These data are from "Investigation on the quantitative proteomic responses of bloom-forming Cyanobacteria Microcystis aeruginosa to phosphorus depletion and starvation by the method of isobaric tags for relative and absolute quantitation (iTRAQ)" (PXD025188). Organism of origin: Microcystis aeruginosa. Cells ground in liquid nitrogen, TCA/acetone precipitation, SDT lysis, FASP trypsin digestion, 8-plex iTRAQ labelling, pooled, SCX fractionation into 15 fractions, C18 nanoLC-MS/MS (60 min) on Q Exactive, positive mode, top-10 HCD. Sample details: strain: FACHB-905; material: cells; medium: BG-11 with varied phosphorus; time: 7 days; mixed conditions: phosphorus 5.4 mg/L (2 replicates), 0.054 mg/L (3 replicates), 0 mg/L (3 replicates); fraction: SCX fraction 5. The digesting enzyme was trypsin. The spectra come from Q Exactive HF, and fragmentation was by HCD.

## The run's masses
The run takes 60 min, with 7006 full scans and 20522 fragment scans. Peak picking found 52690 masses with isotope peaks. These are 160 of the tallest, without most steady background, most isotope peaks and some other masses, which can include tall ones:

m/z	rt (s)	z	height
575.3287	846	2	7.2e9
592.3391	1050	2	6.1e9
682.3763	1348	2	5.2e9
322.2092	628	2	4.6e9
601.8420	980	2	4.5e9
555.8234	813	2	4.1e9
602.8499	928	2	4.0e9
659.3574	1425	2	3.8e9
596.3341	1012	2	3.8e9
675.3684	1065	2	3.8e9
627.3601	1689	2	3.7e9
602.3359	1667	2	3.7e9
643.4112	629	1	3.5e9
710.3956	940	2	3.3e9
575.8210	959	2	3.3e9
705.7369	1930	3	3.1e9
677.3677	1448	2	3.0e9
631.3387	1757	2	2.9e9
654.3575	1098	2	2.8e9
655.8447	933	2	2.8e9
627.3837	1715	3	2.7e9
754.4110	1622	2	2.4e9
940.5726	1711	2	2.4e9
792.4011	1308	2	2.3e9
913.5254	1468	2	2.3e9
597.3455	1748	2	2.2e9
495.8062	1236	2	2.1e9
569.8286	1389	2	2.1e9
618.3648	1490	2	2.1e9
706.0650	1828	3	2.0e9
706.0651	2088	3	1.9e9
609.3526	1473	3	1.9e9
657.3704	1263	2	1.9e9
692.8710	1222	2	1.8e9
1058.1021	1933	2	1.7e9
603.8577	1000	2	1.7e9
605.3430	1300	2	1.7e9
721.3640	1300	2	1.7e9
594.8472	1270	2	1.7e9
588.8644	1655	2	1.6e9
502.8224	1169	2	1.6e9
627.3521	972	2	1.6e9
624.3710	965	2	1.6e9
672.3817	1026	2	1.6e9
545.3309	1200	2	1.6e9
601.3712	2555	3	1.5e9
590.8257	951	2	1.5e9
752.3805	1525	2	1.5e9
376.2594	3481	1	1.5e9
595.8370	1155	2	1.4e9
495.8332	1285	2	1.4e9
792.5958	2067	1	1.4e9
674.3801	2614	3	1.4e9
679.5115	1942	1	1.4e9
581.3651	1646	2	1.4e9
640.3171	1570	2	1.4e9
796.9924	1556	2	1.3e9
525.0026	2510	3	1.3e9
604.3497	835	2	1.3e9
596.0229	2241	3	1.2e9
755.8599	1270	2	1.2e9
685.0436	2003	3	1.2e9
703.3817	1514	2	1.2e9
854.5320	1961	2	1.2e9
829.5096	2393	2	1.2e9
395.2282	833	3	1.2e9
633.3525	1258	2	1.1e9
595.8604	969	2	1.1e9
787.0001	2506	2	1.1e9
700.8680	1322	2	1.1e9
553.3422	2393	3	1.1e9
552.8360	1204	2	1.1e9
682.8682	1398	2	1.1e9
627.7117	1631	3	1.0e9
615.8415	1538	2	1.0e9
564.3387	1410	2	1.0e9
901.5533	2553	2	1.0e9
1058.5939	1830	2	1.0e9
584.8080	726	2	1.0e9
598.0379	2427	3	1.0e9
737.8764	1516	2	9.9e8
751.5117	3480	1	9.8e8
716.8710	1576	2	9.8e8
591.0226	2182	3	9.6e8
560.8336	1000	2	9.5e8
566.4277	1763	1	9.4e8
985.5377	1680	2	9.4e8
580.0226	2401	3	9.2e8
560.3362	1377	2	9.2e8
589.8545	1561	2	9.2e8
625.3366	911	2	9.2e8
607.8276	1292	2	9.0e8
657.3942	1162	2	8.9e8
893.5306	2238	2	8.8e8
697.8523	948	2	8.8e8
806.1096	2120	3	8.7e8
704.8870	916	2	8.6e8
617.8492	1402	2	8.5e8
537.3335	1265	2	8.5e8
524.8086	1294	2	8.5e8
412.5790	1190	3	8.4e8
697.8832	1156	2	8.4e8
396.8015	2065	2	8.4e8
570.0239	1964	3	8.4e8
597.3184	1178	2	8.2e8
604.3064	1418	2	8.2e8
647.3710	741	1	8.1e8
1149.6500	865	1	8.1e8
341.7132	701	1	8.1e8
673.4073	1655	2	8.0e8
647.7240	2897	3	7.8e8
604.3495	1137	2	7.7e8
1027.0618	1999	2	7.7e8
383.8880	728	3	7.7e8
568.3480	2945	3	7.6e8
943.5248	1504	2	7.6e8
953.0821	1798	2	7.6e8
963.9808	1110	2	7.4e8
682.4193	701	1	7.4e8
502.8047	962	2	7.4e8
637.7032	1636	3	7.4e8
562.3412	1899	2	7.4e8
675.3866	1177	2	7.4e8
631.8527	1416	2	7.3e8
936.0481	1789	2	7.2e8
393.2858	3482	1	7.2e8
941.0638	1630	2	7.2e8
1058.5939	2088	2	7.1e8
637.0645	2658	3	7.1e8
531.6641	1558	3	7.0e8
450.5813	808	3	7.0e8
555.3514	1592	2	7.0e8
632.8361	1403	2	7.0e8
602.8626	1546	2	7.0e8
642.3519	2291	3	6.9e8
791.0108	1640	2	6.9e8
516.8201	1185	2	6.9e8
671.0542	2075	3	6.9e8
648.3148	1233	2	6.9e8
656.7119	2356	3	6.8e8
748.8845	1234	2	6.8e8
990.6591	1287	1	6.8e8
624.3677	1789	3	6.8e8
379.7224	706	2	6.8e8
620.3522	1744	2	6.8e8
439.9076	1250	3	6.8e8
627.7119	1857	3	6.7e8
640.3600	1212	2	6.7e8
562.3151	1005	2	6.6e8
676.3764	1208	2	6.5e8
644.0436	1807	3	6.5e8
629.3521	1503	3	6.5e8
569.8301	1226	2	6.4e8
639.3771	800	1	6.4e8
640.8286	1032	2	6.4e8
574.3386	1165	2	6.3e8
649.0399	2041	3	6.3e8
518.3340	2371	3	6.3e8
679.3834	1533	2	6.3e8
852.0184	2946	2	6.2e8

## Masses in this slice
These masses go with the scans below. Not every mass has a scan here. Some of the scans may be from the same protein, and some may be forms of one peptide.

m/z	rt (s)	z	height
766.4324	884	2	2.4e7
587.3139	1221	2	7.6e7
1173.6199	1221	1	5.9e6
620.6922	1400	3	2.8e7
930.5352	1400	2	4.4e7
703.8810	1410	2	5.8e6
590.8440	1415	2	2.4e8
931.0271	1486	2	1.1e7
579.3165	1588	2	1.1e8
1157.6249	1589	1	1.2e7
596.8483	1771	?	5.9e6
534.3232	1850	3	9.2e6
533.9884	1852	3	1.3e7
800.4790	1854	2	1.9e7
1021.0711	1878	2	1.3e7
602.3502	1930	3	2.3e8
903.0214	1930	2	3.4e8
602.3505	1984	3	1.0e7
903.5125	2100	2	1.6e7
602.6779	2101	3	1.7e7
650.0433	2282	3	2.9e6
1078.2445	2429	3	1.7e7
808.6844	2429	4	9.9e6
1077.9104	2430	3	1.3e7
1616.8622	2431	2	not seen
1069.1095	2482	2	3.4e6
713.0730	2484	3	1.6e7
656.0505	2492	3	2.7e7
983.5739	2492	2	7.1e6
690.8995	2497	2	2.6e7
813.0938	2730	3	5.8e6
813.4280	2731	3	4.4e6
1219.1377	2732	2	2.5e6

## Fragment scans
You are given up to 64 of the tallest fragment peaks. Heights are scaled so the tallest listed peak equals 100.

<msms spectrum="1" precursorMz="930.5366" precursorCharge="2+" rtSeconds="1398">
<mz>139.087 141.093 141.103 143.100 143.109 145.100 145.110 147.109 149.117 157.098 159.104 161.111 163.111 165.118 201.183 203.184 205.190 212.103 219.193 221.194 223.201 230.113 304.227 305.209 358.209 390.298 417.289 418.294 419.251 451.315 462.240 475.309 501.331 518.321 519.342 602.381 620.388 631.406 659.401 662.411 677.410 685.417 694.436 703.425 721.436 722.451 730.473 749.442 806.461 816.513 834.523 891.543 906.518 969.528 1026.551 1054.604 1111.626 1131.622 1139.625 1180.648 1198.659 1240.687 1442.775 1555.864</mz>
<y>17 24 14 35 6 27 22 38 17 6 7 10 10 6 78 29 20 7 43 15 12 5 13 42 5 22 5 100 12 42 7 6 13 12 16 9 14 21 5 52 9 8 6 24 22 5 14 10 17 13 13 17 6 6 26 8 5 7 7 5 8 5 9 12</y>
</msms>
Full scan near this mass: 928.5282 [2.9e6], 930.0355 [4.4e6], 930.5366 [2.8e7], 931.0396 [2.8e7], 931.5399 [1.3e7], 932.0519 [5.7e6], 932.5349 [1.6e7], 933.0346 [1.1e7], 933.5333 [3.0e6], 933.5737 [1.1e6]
Peptide candidates: {"[iTRAQ8plex]-ITTTIGYGSPNK[iTRAQ8plex]": "99%"}
Protein: Transketolase (MAE_14970, B0JUD1)
Ion assignments:
212.10: int PN
305.21: intact tag
390.30: a1
418.29: b1
451.32: y1
501.33: b2-H2O
519.34: b2
602.38: b3-H2O
620.39: b3
662.41: y3
703.43: b4-H2O
721.44: b4
749.44: y4
806.46: y5
816.51: b5-H2O
834.52: b5
891.54: b6
969.53: y6
1026.55: y7
1054.60: b7
1111.63: b8
1139.63: y8
1180.65: b9-H2O
1198.66: b9
1240.69: y9
1442.78: y11

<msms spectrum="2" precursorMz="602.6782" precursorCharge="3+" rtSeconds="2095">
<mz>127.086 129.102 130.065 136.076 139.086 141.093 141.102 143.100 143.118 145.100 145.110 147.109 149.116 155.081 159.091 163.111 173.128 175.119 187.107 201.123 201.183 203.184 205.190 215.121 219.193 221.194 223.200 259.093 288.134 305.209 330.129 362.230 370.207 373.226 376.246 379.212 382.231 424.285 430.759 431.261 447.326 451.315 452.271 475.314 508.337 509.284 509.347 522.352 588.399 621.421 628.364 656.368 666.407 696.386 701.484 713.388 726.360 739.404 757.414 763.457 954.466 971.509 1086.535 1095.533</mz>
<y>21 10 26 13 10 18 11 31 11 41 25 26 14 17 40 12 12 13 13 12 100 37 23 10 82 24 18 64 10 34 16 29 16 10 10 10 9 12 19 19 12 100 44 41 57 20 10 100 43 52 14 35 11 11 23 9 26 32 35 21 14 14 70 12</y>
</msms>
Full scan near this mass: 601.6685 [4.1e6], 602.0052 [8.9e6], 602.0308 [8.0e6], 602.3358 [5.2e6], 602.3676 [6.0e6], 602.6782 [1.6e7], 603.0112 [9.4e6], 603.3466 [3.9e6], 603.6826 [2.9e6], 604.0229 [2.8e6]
Peptide candidates: {"[iTRAQ8plex]-FGFTVN[Deamidated]N[Deamidated]VVAK[iTRAQ8plex]": "98%"}
Protein: Transketolase (MAE_14970, B0JUD1)
Ion assignments:
305.21: intact tag
330.13: int VN[Deamidated]N[Deamidated]
424.29: a1
451.32: y1
522.35: y2
621.42: y3
656.37: b3
739.40: b4-H2O
757.41: b4
971.51: b6
1086.54: b7

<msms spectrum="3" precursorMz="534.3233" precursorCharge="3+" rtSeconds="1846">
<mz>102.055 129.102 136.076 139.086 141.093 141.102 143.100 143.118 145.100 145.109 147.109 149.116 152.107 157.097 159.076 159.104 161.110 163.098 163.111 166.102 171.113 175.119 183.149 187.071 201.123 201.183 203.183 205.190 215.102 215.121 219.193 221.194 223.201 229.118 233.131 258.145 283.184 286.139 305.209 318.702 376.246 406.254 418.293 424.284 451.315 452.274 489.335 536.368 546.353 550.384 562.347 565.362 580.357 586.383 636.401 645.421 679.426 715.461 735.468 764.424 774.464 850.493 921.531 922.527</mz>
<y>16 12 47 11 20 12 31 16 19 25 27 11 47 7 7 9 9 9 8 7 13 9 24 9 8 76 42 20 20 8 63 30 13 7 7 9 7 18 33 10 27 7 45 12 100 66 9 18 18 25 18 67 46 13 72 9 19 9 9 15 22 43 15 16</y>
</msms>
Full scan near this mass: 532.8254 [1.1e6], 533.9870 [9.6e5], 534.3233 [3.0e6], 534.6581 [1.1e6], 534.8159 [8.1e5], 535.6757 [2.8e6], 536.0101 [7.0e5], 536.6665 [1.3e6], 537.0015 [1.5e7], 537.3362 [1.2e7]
Peptide candidates: {"[iTRAQ8plex]-FLAVDAVEK[iTRAQ8plex] picked at isotope +1": "99%"}
Protein: Transketolase (MAE_14970, B0JUD1)
Ion assignments:
102.06: imm E
286.14: int AVD
305.21: intact tag
424.28: a1
451.32: y1
452.27: b1
562.35: y2-H2O
565.36: b2
580.36: y2
636.40: b3
679.43: y3
735.47: b4
850.49: b5
921.53: b6
922.53: b6 13C

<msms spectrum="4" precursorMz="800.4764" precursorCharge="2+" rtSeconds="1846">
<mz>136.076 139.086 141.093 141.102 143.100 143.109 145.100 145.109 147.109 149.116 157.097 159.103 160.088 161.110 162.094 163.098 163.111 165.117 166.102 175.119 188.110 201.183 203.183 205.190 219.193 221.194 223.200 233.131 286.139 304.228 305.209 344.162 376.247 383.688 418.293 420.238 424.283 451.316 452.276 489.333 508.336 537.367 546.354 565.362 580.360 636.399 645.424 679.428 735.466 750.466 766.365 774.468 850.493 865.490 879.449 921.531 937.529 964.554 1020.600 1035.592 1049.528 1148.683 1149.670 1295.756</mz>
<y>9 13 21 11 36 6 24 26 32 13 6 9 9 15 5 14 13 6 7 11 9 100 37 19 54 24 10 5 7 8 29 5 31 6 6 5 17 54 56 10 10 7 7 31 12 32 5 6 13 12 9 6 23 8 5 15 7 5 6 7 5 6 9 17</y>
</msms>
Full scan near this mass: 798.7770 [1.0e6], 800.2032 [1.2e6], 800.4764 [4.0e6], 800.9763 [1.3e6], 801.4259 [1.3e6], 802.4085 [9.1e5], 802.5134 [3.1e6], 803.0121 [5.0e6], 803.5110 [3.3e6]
Peptide candidates: {"[iTRAQ8plex]-FLAVDAVEK[iTRAQ8plex]": "99%"}
Protein: Transketolase (MAE_14970, B0JUD1)
Ion assignments:
286.14: int AVD
305.21: intact tag
424.28: a1
451.32: y1
452.28: b1
537.37: a2
565.36: b2
580.36: y2
636.40: b3
679.43: y3
735.47: b4
750.47: y4
850.49: b5
865.49: y5
921.53: b6
964.55: y6
1020.60: b7
1035.59: y7
1148.68: y8

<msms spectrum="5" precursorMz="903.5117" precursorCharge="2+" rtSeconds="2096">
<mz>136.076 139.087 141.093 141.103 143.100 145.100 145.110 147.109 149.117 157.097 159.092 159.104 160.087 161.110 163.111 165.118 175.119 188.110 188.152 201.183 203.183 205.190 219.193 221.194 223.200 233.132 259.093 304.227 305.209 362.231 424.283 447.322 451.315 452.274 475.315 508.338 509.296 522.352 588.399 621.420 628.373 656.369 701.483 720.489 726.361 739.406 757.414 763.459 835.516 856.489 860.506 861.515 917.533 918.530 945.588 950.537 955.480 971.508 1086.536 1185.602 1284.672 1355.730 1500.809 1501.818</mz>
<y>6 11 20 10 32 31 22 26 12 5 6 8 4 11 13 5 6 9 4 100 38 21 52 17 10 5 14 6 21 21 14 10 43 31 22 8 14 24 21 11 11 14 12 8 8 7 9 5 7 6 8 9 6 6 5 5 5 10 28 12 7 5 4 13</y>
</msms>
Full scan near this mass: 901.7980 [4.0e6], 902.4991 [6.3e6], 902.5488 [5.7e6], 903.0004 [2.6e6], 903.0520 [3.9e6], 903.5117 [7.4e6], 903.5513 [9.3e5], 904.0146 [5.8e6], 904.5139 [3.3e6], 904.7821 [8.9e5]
The same neutral mass as scan 2, at another charge and at about the same time. Recurring here: scan 2's b3, b4, b6, b7, y1, y2 and y3.
Peptide candidates: {"[iTRAQ8plex]-FGFTVN[Deamidated]N[Deamidated]VVAK[iTRAQ8plex]": "99%"}
Protein: Transketolase (MAE_14970, B0JUD1)
Ion assignments:
305.21: intact tag
424.28: a1
451.32: y1
452.27: b1
509.30: b2
522.35: y2
621.42: y3
628.37: a3
656.37: b3
720.49: y4
739.41: b4-H2O
757.41: b4
835.52: y5
856.49: b5
950.54: y6
971.51: b6
1086.54: b7
1185.60: b8
1284.67: b9

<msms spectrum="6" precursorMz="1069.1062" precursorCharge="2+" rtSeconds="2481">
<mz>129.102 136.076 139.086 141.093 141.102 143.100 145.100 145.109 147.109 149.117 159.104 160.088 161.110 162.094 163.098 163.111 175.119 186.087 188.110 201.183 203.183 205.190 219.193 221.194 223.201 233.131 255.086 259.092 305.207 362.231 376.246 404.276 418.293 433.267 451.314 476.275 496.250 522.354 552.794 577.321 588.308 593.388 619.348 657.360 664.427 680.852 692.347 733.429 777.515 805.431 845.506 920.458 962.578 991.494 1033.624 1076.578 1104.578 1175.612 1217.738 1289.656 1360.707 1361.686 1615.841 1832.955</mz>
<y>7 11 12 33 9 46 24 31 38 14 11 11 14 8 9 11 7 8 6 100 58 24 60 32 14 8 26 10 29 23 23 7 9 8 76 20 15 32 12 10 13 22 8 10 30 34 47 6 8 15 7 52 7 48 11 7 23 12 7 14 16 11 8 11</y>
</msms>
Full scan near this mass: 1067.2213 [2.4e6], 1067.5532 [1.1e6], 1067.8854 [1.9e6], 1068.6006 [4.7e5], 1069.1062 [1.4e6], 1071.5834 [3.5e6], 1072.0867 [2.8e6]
Peptide candidates: {"[iTRAQ8plex]-GNTDLDAIANAIAAAK[iTRAQ8plex]": "99%"}
Protein: Transketolase (MAE_14970, B0JUD1)
Ion assignments:
362.23: b1
451.31: y1
476.28: b2
522.35: y2
577.32: b3
593.39: y3
664.43: y4
692.35: b4
777.52: y5
805.43: b5
920.46: b6
991.49: b7
1033.62: y8
1076.58: a8
1104.58: b8
1175.61: b9
1217.74: y10
1289.66: b10
1615.84: b14

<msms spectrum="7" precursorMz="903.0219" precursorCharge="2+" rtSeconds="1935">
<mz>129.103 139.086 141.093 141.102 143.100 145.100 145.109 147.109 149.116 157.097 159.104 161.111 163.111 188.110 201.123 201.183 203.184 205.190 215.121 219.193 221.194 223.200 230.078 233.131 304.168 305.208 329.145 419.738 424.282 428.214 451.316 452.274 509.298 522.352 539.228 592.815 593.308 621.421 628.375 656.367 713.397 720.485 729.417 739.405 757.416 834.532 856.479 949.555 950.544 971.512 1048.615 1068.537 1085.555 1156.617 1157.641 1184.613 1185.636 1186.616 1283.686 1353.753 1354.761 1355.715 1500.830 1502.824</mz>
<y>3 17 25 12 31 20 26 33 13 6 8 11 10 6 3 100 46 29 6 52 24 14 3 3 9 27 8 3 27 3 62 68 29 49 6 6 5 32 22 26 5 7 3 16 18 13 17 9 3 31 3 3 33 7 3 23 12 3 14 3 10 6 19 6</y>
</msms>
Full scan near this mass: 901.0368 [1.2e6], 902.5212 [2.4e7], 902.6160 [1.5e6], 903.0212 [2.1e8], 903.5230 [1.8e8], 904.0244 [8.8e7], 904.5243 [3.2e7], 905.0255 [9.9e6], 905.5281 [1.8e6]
Against scan 5, this peptide measures about 0.98 Da lighter. Recurring here: scan 5's b3, b4, b5, b6, y1, y2, y3 and y4. Moved by the same mass: that scan's b7 to 1085.56, b8 to 1184.61, b9 to 1283.69, y5 to 834.53, y6 to 949.56.
Peptide candidates: {"[iTRAQ8plex]-FGFTVN[Deamidated]NVVAK[iTRAQ8plex]": "99%"}
Protein: Transketolase (MAE_14970, B0JUD1)
Ion assignments:
201.12: int TV
305.21: intact tag
329.15: int VN[Deamidated]N
424.28: a1
428.21: int VN[Deamidated]NV
451.32: y1
452.27: b1
509.30: b2
522.35: y2
621.42: y3
628.38: a3
656.37: b3
720.49: y4
729.42: a4
739.41: b4-H2O
757.42: b4
834.53: y5
856.48: b5
949.56: y6
971.51: b6
1048.62: y7
1068.54: b7-NH3
1085.56: b7
1156.62: a8
1184.61: b8
1283.69: b9
1353.75: y10

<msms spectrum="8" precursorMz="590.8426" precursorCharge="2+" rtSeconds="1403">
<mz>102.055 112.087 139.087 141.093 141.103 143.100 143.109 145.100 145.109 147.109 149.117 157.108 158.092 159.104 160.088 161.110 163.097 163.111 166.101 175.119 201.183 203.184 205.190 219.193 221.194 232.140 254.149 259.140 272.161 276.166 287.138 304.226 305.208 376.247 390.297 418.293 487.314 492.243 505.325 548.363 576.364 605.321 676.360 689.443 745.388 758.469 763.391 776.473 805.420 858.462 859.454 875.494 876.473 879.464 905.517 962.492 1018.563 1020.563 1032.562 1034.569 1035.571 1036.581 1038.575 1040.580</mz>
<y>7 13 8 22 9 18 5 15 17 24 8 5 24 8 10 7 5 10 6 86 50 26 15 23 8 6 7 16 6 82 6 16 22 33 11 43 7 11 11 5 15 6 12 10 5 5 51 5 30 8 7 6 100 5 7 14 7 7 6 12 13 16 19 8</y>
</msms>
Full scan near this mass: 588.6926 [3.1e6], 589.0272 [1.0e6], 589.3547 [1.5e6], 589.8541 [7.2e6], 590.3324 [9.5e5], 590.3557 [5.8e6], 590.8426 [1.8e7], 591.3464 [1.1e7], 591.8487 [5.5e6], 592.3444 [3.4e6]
Peptide candidates: {"[iTRAQ8plex]-LSALSETR": "99%"}
Protein: Transketolase (MAE_14970, B0JUD1)
Ion assignments:
102.06: imm E
112.09: imm R-NH3
157.11: y1-H2O
158.09: y1-NH3
175.12: y1
254.15: int SAL-H2O
259.14: y2-NH3
272.16: int SAL
276.17: y2
390.30: a1
418.29: b1
487.31: b2-H2O
492.24: y4
505.33: b2
548.36: a3
576.36: b3
605.32: y5
676.36: y6
689.44: b4
745.39: y7-H2O
758.47: b5-H2O
763.39: y7
776.47: b5
905.52: b6

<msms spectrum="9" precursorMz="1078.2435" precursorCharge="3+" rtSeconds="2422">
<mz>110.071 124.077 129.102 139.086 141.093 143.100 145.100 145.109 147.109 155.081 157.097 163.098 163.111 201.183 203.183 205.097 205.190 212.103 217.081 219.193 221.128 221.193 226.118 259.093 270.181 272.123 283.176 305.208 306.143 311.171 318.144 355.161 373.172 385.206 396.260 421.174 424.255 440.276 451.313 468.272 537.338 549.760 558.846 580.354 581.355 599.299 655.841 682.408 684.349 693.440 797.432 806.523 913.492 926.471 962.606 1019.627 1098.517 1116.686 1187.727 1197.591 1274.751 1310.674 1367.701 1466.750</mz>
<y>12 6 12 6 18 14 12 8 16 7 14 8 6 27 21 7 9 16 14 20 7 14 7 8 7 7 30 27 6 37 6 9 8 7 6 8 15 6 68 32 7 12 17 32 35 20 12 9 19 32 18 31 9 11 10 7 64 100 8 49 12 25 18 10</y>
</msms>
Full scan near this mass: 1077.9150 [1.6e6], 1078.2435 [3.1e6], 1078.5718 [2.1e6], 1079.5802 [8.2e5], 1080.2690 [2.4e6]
Peptide candidates: {"[iTRAQ8plex]-YITDEGDVLGVDTFGASAPGGVILEK[iTRAQ8plex] picked at isotope +1": "99%"}
Protein: Transketolase (MAE_14970, B0JUD1)
Ion assignments:
129.10: int GV-CO
155.08: int PG
157.10: int GV
205.10: int FG
212.10: int PGG
217.08: int TD
226.12: int APG
270.18: int VLG
272.12: int GDV
306.14: int TFG
311.17: int PGGV
385.21: int GDVL
424.26: int PGGVI
440.28: a1
451.31: y1
468.27: b1
537.34: int PGGVIL
558.85: y8(2+)
580.35: y2
581.36: b2
682.41: b3
693.44: y3
797.43: b4
806.52: y4
926.47: b5
962.61: y6
1019.63: y7
1098.52: b7
1116.69: y8
1187.73: y9
1197.59: b8
1274.75: y10
1310.67: b9
1367.70: b10
1466.75: b11

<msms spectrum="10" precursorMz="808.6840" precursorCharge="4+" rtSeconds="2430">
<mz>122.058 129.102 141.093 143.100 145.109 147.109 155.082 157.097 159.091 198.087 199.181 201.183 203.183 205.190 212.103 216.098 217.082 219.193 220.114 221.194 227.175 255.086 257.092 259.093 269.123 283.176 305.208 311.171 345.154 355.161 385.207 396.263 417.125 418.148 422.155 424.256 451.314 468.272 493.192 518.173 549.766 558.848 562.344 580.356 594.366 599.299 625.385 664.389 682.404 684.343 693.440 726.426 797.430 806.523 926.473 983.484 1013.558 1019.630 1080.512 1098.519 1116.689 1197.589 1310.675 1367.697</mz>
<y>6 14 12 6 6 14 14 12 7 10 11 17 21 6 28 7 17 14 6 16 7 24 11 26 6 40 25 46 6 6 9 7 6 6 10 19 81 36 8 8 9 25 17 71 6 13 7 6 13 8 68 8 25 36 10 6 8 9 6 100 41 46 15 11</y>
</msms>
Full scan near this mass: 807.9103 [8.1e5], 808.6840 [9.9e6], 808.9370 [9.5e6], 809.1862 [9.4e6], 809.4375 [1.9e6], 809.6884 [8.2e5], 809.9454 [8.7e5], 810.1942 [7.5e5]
Peptide candidates: {"[iTRAQ8plex]-YITDEGDVLGVDTFGASAPGGVILEK[iTRAQ8plex]": "99%"}
Protein: Transketolase (MAE_14970, B0JUD1)
Ion assignments:
129.10: int GV-CO
155.08: int PG
157.10: int GV
198.09: int GAS-H2O
199.18: int IL-CO
212.10: int PGG
216.10: int GAS
217.08: int TD
227.18: int IL
311.17: int PGGV
385.21: int GDVL
417.13: int DEGD
424.26: int PGGVI
451.31: y1
468.27: b1
558.85: y8(2+)
562.34: y2-H2O
580.36: y2
594.37: y9(2+)
664.39: b3-H2O
682.40: b3
693.44: y3
797.43: b4
806.52: y4
926.47: b5
983.48: b6
1019.63: y7
1080.51: b7-H2O
1098.52: b7
1116.69: y8
1197.59: b8
1310.68: b9
1367.70: b10

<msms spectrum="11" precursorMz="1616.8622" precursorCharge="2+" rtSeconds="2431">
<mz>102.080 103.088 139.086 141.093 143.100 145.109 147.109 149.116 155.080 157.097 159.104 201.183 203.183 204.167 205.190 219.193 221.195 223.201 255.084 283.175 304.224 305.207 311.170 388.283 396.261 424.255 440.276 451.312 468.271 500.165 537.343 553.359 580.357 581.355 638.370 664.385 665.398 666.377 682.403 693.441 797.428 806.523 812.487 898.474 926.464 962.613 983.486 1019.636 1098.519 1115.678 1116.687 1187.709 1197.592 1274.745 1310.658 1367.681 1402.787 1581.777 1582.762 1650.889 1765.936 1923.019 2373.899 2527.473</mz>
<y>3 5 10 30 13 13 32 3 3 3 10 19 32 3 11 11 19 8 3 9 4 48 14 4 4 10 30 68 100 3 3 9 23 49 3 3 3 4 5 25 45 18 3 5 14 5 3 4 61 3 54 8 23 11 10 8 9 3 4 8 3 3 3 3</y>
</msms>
Peptide candidates: {"[iTRAQ8plex]-YITDEGDVLGVDTFGASAPGGVILEK[iTRAQ8plex] picked at isotope +1": "99%"}
Protein: Transketolase (MAE_14970, B0JUD1)
Ion assignments:
155.08: int PG
157.10: int GV
311.17: int PGGV
424.26: int PGGVI
440.28: a1
451.31: y1
468.27: b1
553.36: a2
580.36: y2
581.36: b2
664.39: b3-H2O
682.40: b3
693.44: y3
797.43: b4
806.52: y4
898.47: a5
926.46: b5
962.61: y6
983.49: b6
1019.64: y7
1098.52: b7
1116.69: y8
1187.71: y9
1197.59: b8
1274.75: y10
1310.66: b9
1367.68: b10
1402.79: y12
1581.78: b12
1650.89: y14
1765.94: y15

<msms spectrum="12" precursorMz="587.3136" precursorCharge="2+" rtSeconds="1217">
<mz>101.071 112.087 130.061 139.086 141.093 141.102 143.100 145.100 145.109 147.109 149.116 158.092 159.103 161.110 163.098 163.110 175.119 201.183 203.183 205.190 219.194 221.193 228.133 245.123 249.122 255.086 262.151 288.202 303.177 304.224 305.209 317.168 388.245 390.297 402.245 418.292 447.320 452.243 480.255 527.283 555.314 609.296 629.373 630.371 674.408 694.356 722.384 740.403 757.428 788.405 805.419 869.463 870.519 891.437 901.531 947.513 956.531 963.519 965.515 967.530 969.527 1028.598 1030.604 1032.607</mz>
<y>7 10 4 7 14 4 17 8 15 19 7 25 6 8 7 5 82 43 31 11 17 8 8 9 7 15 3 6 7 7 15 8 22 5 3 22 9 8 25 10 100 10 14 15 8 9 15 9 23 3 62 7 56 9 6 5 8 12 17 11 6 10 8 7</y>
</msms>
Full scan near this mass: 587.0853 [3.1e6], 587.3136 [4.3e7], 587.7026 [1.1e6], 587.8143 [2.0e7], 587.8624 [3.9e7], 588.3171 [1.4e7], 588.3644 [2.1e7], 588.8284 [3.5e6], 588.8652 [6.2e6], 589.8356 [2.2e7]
Peptide candidates: {"[iTRAQ8plex]-M[Oxidation]IEFASR": "99%"}
Protein: alcohol dehydrogenase (NADP(+)) (MAE_49470, B0JW26)
Ion assignments:
112.09: imm R-NH3
158.09: y1-NH3
175.12: y1
245.12: y2-NH3
262.15: y2
452.24: b1
480.26: y4
555.31: precursor-CH4SO(2+)
609.30: y5
630.37: b3-CH4SO
722.38: y6

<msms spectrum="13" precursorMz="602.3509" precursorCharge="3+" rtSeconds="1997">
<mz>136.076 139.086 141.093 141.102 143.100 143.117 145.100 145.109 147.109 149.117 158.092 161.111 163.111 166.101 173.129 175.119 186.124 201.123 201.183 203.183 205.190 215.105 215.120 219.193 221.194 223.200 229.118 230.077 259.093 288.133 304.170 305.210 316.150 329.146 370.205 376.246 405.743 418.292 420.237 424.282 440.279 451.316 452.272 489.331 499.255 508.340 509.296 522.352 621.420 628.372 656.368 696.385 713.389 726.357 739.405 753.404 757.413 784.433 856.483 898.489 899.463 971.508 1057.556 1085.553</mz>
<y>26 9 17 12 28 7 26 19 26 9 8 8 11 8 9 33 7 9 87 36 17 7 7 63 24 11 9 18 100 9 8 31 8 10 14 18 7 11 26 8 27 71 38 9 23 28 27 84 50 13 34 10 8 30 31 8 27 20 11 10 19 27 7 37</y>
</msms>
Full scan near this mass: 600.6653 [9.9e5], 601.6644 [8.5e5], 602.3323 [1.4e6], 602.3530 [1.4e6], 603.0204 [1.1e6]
Same neutral mass as scan 7, in a different charge state. Shared peaks include that scan's b3, b4, b5, b6, b7, y1, y2 and y3.
Peptide candidates: {"[iTRAQ8plex]-FGFTVN[Deamidated]NVVAK[iTRAQ8plex]": "85%", "something else": "15%"}
Protein: Transketolase (MAE_14970, B0JUD1)
Ion assignments:
305.21: intact tag
316.15: int TVN[Deamidated]
329.15: int VN[Deamidated]N
424.28: a1
451.32: y1
509.30: b2
522.35: y2
621.42: y3
628.37: a3
656.37: b3
739.41: b4-H2O
757.41: b4
856.48: b5
971.51: b6
1057.56: a7
1085.55: b7

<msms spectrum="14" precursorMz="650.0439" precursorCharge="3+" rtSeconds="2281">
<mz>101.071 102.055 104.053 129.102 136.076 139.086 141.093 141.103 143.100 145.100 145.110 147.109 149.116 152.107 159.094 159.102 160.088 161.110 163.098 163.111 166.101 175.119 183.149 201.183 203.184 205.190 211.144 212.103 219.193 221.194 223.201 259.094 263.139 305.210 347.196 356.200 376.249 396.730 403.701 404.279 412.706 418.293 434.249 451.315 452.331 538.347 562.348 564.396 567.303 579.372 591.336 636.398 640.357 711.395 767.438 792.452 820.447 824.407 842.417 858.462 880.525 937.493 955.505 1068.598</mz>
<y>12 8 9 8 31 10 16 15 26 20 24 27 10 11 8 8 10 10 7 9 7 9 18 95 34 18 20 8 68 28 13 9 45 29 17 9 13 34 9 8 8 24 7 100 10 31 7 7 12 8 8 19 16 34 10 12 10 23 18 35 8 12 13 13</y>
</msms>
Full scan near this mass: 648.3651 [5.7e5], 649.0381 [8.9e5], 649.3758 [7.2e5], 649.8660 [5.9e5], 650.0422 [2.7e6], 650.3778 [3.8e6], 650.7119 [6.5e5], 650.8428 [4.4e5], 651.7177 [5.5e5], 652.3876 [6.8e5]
Peptide candidates: {"[iTRAQ8plex]-ATYAFPLIMGQK[iTRAQ8plex]": "99%"}
Protein: alcohol dehydrogenase (NADP(+)) (MAE_49470, B0JW26)
Ion assignments:
101.07: imm Q
104.05: imm M
136.08: imm Y
305.21: intact tag
376.25: b1
451.32: y1
562.35: y2-NH3
579.37: y2
636.40: y3
640.36: b3
711.40: b4
767.44: y4
858.46: b5
880.53: y5
937.49: b6-H2O
955.51: b6
1068.60: b7

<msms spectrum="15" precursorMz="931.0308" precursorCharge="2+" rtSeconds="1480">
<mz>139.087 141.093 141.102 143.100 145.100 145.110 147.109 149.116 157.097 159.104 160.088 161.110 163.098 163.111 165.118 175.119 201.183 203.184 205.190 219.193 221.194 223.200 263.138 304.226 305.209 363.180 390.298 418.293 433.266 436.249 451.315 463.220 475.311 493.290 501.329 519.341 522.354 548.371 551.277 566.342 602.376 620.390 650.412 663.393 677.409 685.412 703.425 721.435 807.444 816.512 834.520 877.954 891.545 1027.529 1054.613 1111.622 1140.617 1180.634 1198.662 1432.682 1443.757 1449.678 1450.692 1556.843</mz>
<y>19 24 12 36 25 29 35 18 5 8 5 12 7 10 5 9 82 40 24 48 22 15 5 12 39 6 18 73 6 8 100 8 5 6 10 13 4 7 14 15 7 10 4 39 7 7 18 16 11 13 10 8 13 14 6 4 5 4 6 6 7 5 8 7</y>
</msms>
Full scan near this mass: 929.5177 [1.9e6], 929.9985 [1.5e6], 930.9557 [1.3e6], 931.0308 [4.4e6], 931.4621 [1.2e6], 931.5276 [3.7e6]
Against scan 1, the neutral mass is about 0.99 Da heavier. The peaks in common include that scan's b3, b4, b5, b6, b7, b8, b9 and y1. Shifted by that mass: scan 1's y3 to 663.39, y5 to 807.44, y7 to 1027.53, y8 to 1140.62, y11 to 1443.76.
Peptide candidates: {"[iTRAQ8plex]-ITTTIGYGSPN[Deamidated]K[iTRAQ8plex]": "99%"}
Protein: Transketolase (MAE_14970, B0JUD1)
Ion assignments:
305.21: intact tag
390.30: a1
418.29: b1
451.32: y1
501.33: b2-H2O
519.34: b2
566.34: y2
602.38: b3-H2O
620.39: b3
663.39: y3
703.43: b4-H2O
721.44: b4
807.44: y5
816.51: b5-H2O
834.52: b5
891.55: b6
1027.53: y7
1054.61: b7
1111.62: b8
1140.62: y8
1180.63: b9-H2O
1198.66: b9
1443.76: y11

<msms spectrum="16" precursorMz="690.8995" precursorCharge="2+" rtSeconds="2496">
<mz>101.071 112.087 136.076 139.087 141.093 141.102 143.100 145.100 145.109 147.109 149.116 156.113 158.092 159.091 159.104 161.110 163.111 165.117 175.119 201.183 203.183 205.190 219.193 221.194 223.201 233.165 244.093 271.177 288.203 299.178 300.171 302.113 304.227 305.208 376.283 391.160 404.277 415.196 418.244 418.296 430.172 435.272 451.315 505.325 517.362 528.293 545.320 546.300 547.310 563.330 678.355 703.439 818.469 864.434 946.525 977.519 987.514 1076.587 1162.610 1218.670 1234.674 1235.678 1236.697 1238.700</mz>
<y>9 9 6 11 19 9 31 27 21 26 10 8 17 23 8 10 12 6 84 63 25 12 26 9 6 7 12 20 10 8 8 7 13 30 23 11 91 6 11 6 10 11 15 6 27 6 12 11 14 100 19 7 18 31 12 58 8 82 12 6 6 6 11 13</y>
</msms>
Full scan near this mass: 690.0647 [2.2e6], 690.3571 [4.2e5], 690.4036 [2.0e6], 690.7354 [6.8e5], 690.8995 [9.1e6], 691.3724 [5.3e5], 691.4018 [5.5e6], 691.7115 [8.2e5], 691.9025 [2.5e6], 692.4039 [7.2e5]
Peptide candidates: {"[iTRAQ8plex]-VLWDQFLR": "99%"}
Protein: Transketolase (MAE_14970, B0JUD1)
Ion assignments:
101.07: imm Q
112.09: imm R-NH3
158.09: y1-NH3
159.09: imm W
175.12: y1
244.09: int DQ
271.18: y2-NH3
288.20: y2
300.17: int LW
302.11: int WD
376.28: a1
391.16: int DQF
404.28: b1
415.20: int LWD
418.24: y3-NH3
430.17: int WDQ
435.27: y3
517.36: b2
545.32: y4-H2O
546.30: y4-NH3
563.33: y4
678.36: y5
703.44: b3
818.47: b4
864.43: y6
946.53: b5
977.52: y7
1076.59: b6-NH3

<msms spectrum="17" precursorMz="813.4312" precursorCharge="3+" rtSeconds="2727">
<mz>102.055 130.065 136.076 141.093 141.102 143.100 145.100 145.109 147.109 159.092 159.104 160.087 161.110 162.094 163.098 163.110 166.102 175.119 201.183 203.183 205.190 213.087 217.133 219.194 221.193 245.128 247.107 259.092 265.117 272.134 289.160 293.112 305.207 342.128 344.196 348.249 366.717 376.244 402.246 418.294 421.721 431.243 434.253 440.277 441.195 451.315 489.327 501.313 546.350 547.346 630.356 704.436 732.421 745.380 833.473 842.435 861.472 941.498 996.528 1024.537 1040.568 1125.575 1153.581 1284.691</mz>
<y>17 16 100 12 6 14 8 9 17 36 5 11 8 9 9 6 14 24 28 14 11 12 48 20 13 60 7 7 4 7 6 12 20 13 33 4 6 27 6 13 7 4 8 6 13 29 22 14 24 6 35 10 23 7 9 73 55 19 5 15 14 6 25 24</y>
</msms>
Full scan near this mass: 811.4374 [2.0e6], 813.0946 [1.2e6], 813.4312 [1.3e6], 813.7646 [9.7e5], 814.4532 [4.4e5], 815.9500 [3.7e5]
Peptide candidates: {"[iTRAQ8plex]-ALGWEYEPFVVPDEVLNR picked at isotope +1": "99%"}
Protein: Transketolase (MAE_14970, B0JUD1)
Ion assignments:
102.06: imm E
136.08: imm Y
159.09: imm W
175.12: y1
213.09: int PD
217.13: int PF-CO
245.13: int PF
265.12: int EY-CO
272.13: y2-NH3
289.16: y2
293.11: int EY
342.13: int PDE
344.20: int PFV
348.25: a1
376.24: b1
402.25: y3
421.72: y7(2+)
441.20: int VPDE
489.33: b2
501.31: y4
546.35: b3
630.36: y5
704.44: a4
732.42: b4
745.38: y6
833.47: a5
842.44: y7
861.47: b5
941.50: y8
1024.54: b6
1040.57: y9
1153.58: b7
1284.69: y11

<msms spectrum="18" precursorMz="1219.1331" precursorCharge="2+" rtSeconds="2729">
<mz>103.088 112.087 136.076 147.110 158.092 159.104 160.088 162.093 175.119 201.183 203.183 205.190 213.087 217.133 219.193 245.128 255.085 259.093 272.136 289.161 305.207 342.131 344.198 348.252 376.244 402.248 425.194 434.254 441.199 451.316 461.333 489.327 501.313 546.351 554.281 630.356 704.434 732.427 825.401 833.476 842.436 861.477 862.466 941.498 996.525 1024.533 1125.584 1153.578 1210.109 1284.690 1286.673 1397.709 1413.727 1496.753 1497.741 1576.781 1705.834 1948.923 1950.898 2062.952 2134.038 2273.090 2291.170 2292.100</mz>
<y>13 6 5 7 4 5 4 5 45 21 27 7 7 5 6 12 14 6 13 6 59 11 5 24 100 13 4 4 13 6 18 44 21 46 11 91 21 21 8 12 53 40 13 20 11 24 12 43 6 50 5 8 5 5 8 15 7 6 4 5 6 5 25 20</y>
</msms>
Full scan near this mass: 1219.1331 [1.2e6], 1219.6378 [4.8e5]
Peptide candidates: {"[iTRAQ8plex]-ALGWEYEPFVVPDEVLNR": "99%"}
Protein: Transketolase (MAE_14970, B0JUD1)
Ion assignments:
112.09: imm R-NH3
136.08: imm Y
158.09: y1-NH3
175.12: y1
213.09: int PD
217.13: int PF-CO
245.13: int PF
272.14: y2-NH3
289.16: y2
342.13: int PDE
344.20: int PFV
348.25: a1
376.24: b1
402.25: y3
441.20: int VPDE
461.33: a2
489.33: b2
501.31: y4
546.35: b3
554.28: int PDEVL
630.36: y5
704.43: a4
732.43: b4
825.40: y7-NH3
833.48: a5
842.44: y7
861.48: b5
941.50: y8
1024.53: b6
1125.58: a7
1153.58: b7
1210.11: precursor-H2O(2+)
1284.69: y11
1397.71: b9
1413.73: y12
1496.75: b10
1576.78: y13
1705.83: y14
1948.92: y16

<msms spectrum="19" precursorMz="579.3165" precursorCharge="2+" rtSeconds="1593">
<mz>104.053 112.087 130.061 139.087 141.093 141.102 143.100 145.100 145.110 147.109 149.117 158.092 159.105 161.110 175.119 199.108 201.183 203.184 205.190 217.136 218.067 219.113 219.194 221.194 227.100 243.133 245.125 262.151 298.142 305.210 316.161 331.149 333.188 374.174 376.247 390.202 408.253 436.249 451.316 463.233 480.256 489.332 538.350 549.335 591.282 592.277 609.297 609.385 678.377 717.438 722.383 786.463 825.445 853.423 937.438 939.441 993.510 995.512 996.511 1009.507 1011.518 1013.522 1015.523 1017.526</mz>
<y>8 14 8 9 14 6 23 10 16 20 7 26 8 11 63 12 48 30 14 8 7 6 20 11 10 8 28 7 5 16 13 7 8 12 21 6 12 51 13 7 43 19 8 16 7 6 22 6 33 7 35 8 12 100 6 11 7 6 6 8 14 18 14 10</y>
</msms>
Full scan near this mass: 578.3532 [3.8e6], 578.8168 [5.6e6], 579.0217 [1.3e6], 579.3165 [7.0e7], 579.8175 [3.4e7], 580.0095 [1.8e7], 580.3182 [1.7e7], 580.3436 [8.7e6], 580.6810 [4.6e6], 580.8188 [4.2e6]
Relative to scan 12, this peptide measures about 15.99 Da lighter. The peaks in common include scan 12's y1, y2, y4, y5 and y6. Moved by the same mass: scan 12's b1 to 436.25.
Peptide candidates: {"[iTRAQ8plex]-MIEFASR": "99%"}
Protein: alcohol dehydrogenase (NADP(+)) (MAE_49470, B0JW26)
Ion assignments:
104.05: imm M
112.09: imm R-NH3
158.09: y1-NH3
175.12: y1
245.13: y2-NH3
262.15: y2
305.21: intact tag
316.16: y3-NH3
333.19: y3
390.20: int IEF
408.25: a1
436.25: b1
463.23: y4-NH3
480.26: y4
549.34: b2
591.28: y5-H2O
592.28: y5-NH3
609.30: y5
678.38: b3
722.38: y6
825.45: b4

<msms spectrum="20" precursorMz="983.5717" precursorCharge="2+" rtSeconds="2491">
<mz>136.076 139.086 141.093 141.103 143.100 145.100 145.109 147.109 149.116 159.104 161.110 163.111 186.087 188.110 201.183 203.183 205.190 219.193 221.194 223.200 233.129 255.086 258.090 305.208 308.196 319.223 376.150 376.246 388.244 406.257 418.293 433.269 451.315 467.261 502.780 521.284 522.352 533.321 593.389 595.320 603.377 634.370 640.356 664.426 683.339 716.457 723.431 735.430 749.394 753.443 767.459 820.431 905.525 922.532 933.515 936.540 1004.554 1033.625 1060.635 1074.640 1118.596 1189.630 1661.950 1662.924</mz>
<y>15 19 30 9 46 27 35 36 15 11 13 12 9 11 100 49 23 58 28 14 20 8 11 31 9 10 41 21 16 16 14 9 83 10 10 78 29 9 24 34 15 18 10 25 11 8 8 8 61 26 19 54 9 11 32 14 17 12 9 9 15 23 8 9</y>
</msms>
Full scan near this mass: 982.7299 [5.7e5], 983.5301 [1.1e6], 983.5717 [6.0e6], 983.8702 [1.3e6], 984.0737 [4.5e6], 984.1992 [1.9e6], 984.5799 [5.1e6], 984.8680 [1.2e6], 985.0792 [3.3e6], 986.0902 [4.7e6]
Against scan 6, this peptide measures about 171.07 Da lighter. Recurring here: scan 6's y1, y2, y3, y4 and y8. Shifted by that mass: scan 6's b3 to 406.26 (b1 here), b4 to 521.28 (b2 here), b5 to 634.37 (b3 here), b6 to 749.39 (b4 here), b7 to 820.43 (b5 here).
Peptide candidates: {"[iTRAQ8plex]-TDLDAIANAIAAAK[iTRAQ8plex]": "99%"}
Protein: Transketolase (MAE_14970, B0JUD1)
Ion assignments:
305.21: intact tag
406.26: b1
451.32: y1
521.28: b2
522.35: y2
593.39: y3
634.37: b3
664.43: y4
723.43: y12(2+)
749.39: b4
820.43: b5
905.53: a6
933.52: b6
1004.55: b7
1033.63: y8
1118.60: b8
1189.63: b9

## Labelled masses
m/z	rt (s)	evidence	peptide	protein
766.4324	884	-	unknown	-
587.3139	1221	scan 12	[iTRAQ8plex]-M[Oxidation]IEFASR	alcohol dehydrogenase (NADP(+)) (B0JW26)
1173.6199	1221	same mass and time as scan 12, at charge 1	[iTRAQ8plex]-M[Oxidation]IEFASR	alcohol dehydrogenase (NADP(+)) (B0JW26)
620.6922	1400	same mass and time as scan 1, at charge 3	[iTRAQ8plex]-ITTTIGYGSPNK[iTRAQ8plex]	Transketolase (B0JUD1)
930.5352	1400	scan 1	[iTRAQ8plex]-ITTTIGYGSPNK[iTRAQ8plex]	Transketolase (B0JUD1)
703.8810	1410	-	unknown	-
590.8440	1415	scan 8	[iTRAQ8plex]-LSALSETR	Transketolase (B0JUD1)
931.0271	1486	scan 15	[iTRAQ8plex]-ITTTIGYGSPN[Deamidated]K[iTRAQ8plex]	Transketolase (B0JUD1)
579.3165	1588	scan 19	[iTRAQ8plex]-MIEFASR	alcohol dehydrogenase (NADP(+)) (B0JW26)
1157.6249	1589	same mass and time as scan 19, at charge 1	[iTRAQ8plex]-MIEFASR	alcohol dehydrogenase (NADP(+)) (B0JW26)
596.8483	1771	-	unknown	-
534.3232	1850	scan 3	[iTRAQ8plex]-FLAVDAVEK[iTRAQ8plex] picked at isotope +1	Transketolase (B0JUD1)
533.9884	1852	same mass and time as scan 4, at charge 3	[iTRAQ8plex]-FLAVDAVEK[iTRAQ8plex]	Transketolase (B0JUD1)
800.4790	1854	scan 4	[iTRAQ8plex]-FLAVDAVEK[iTRAQ8plex]	Transketolase (B0JUD1)
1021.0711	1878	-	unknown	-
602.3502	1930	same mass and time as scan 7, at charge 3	[iTRAQ8plex]-FGFTVN[Deamidated]NVVAK[iTRAQ8plex]	Transketolase (B0JUD1)
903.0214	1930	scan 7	[iTRAQ8plex]-FGFTVN[Deamidated]NVVAK[iTRAQ8plex]	Transketolase (B0JUD1)
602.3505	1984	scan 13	[iTRAQ8plex]-FGFTVN[Deamidated]NVVAK[iTRAQ8plex]	Transketolase (B0JUD1)
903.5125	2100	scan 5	[iTRAQ8plex]-FGFTVN[Deamidated]N[Deamidated]VVAK[iTRAQ8plex]	Transketolase (B0JUD1)
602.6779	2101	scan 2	[iTRAQ8plex]-FGFTVN[Deamidated]N[Deamidated]VVAK[iTRAQ8plex]	Transketolase (B0JUD1)
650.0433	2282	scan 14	[iTRAQ8plex]-ATYAFPLIMGQK[iTRAQ8plex]	alcohol dehydrogenase (NADP(+)) (B0JW26)
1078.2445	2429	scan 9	[iTRAQ8plex]-YITDEGDVLGVDTFGASAPGGVILEK[iTRAQ8plex] picked at isotope +1	Transketolase (B0JUD1)
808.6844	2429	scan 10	[iTRAQ8plex]-YITDEGDVLGVDTFGASAPGGVILEK[iTRAQ8plex]	Transketolase (B0JUD1)
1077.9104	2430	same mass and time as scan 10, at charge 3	[iTRAQ8plex]-YITDEGDVLGVDTFGASAPGGVILEK[iTRAQ8plex]	Transketolase (B0JUD1)
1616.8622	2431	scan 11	[iTRAQ8plex]-YITDEGDVLGVDTFGASAPGGVILEK[iTRAQ8plex] picked at isotope +1	Transketolase (B0JUD1)
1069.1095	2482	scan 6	[iTRAQ8plex]-GNTDLDAIANAIAAAK[iTRAQ8plex]	Transketolase (B0JUD1)
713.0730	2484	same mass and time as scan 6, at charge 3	[iTRAQ8plex]-GNTDLDAIANAIAAAK[iTRAQ8plex]	Transketolase (B0JUD1)
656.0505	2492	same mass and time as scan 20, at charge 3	[iTRAQ8plex]-TDLDAIANAIAAAK[iTRAQ8plex]	Transketolase (B0JUD1)
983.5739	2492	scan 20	[iTRAQ8plex]-TDLDAIANAIAAAK[iTRAQ8plex]	Transketolase (B0JUD1)
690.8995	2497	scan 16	[iTRAQ8plex]-VLWDQFLR	Transketolase (B0JUD1)
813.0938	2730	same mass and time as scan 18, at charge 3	[iTRAQ8plex]-ALGWEYEPFVVPDEVLNR	Transketolase (B0JUD1)
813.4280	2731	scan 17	[iTRAQ8plex]-ALGWEYEPFVVPDEVLNR picked at isotope +1	Transketolase (B0JUD1)
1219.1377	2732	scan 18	[iTRAQ8plex]-ALGWEYEPFVVPDEVLNR	Transketolase (B0JUD1)

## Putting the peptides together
- Scans 1, 2, 3, 4, 5, 6, 7, 8, 9, 10, 11, 13, 15, 16, 17, 18 and 20: 9 peptides of Transketolase (MAE_14970, B0JUD1). These scans cover residues 18-26, 44-51, 224-239, 250-261, 283-300, 453-460 and 626-662 of its 668 residues.
- Scans 12, 14 and 19: 2 peptides of alcohol dehydrogenase (NADP(+)) (MAE_49470, B0JW26). These scans cover residues 265-276 and 292-298 of its 334 residues.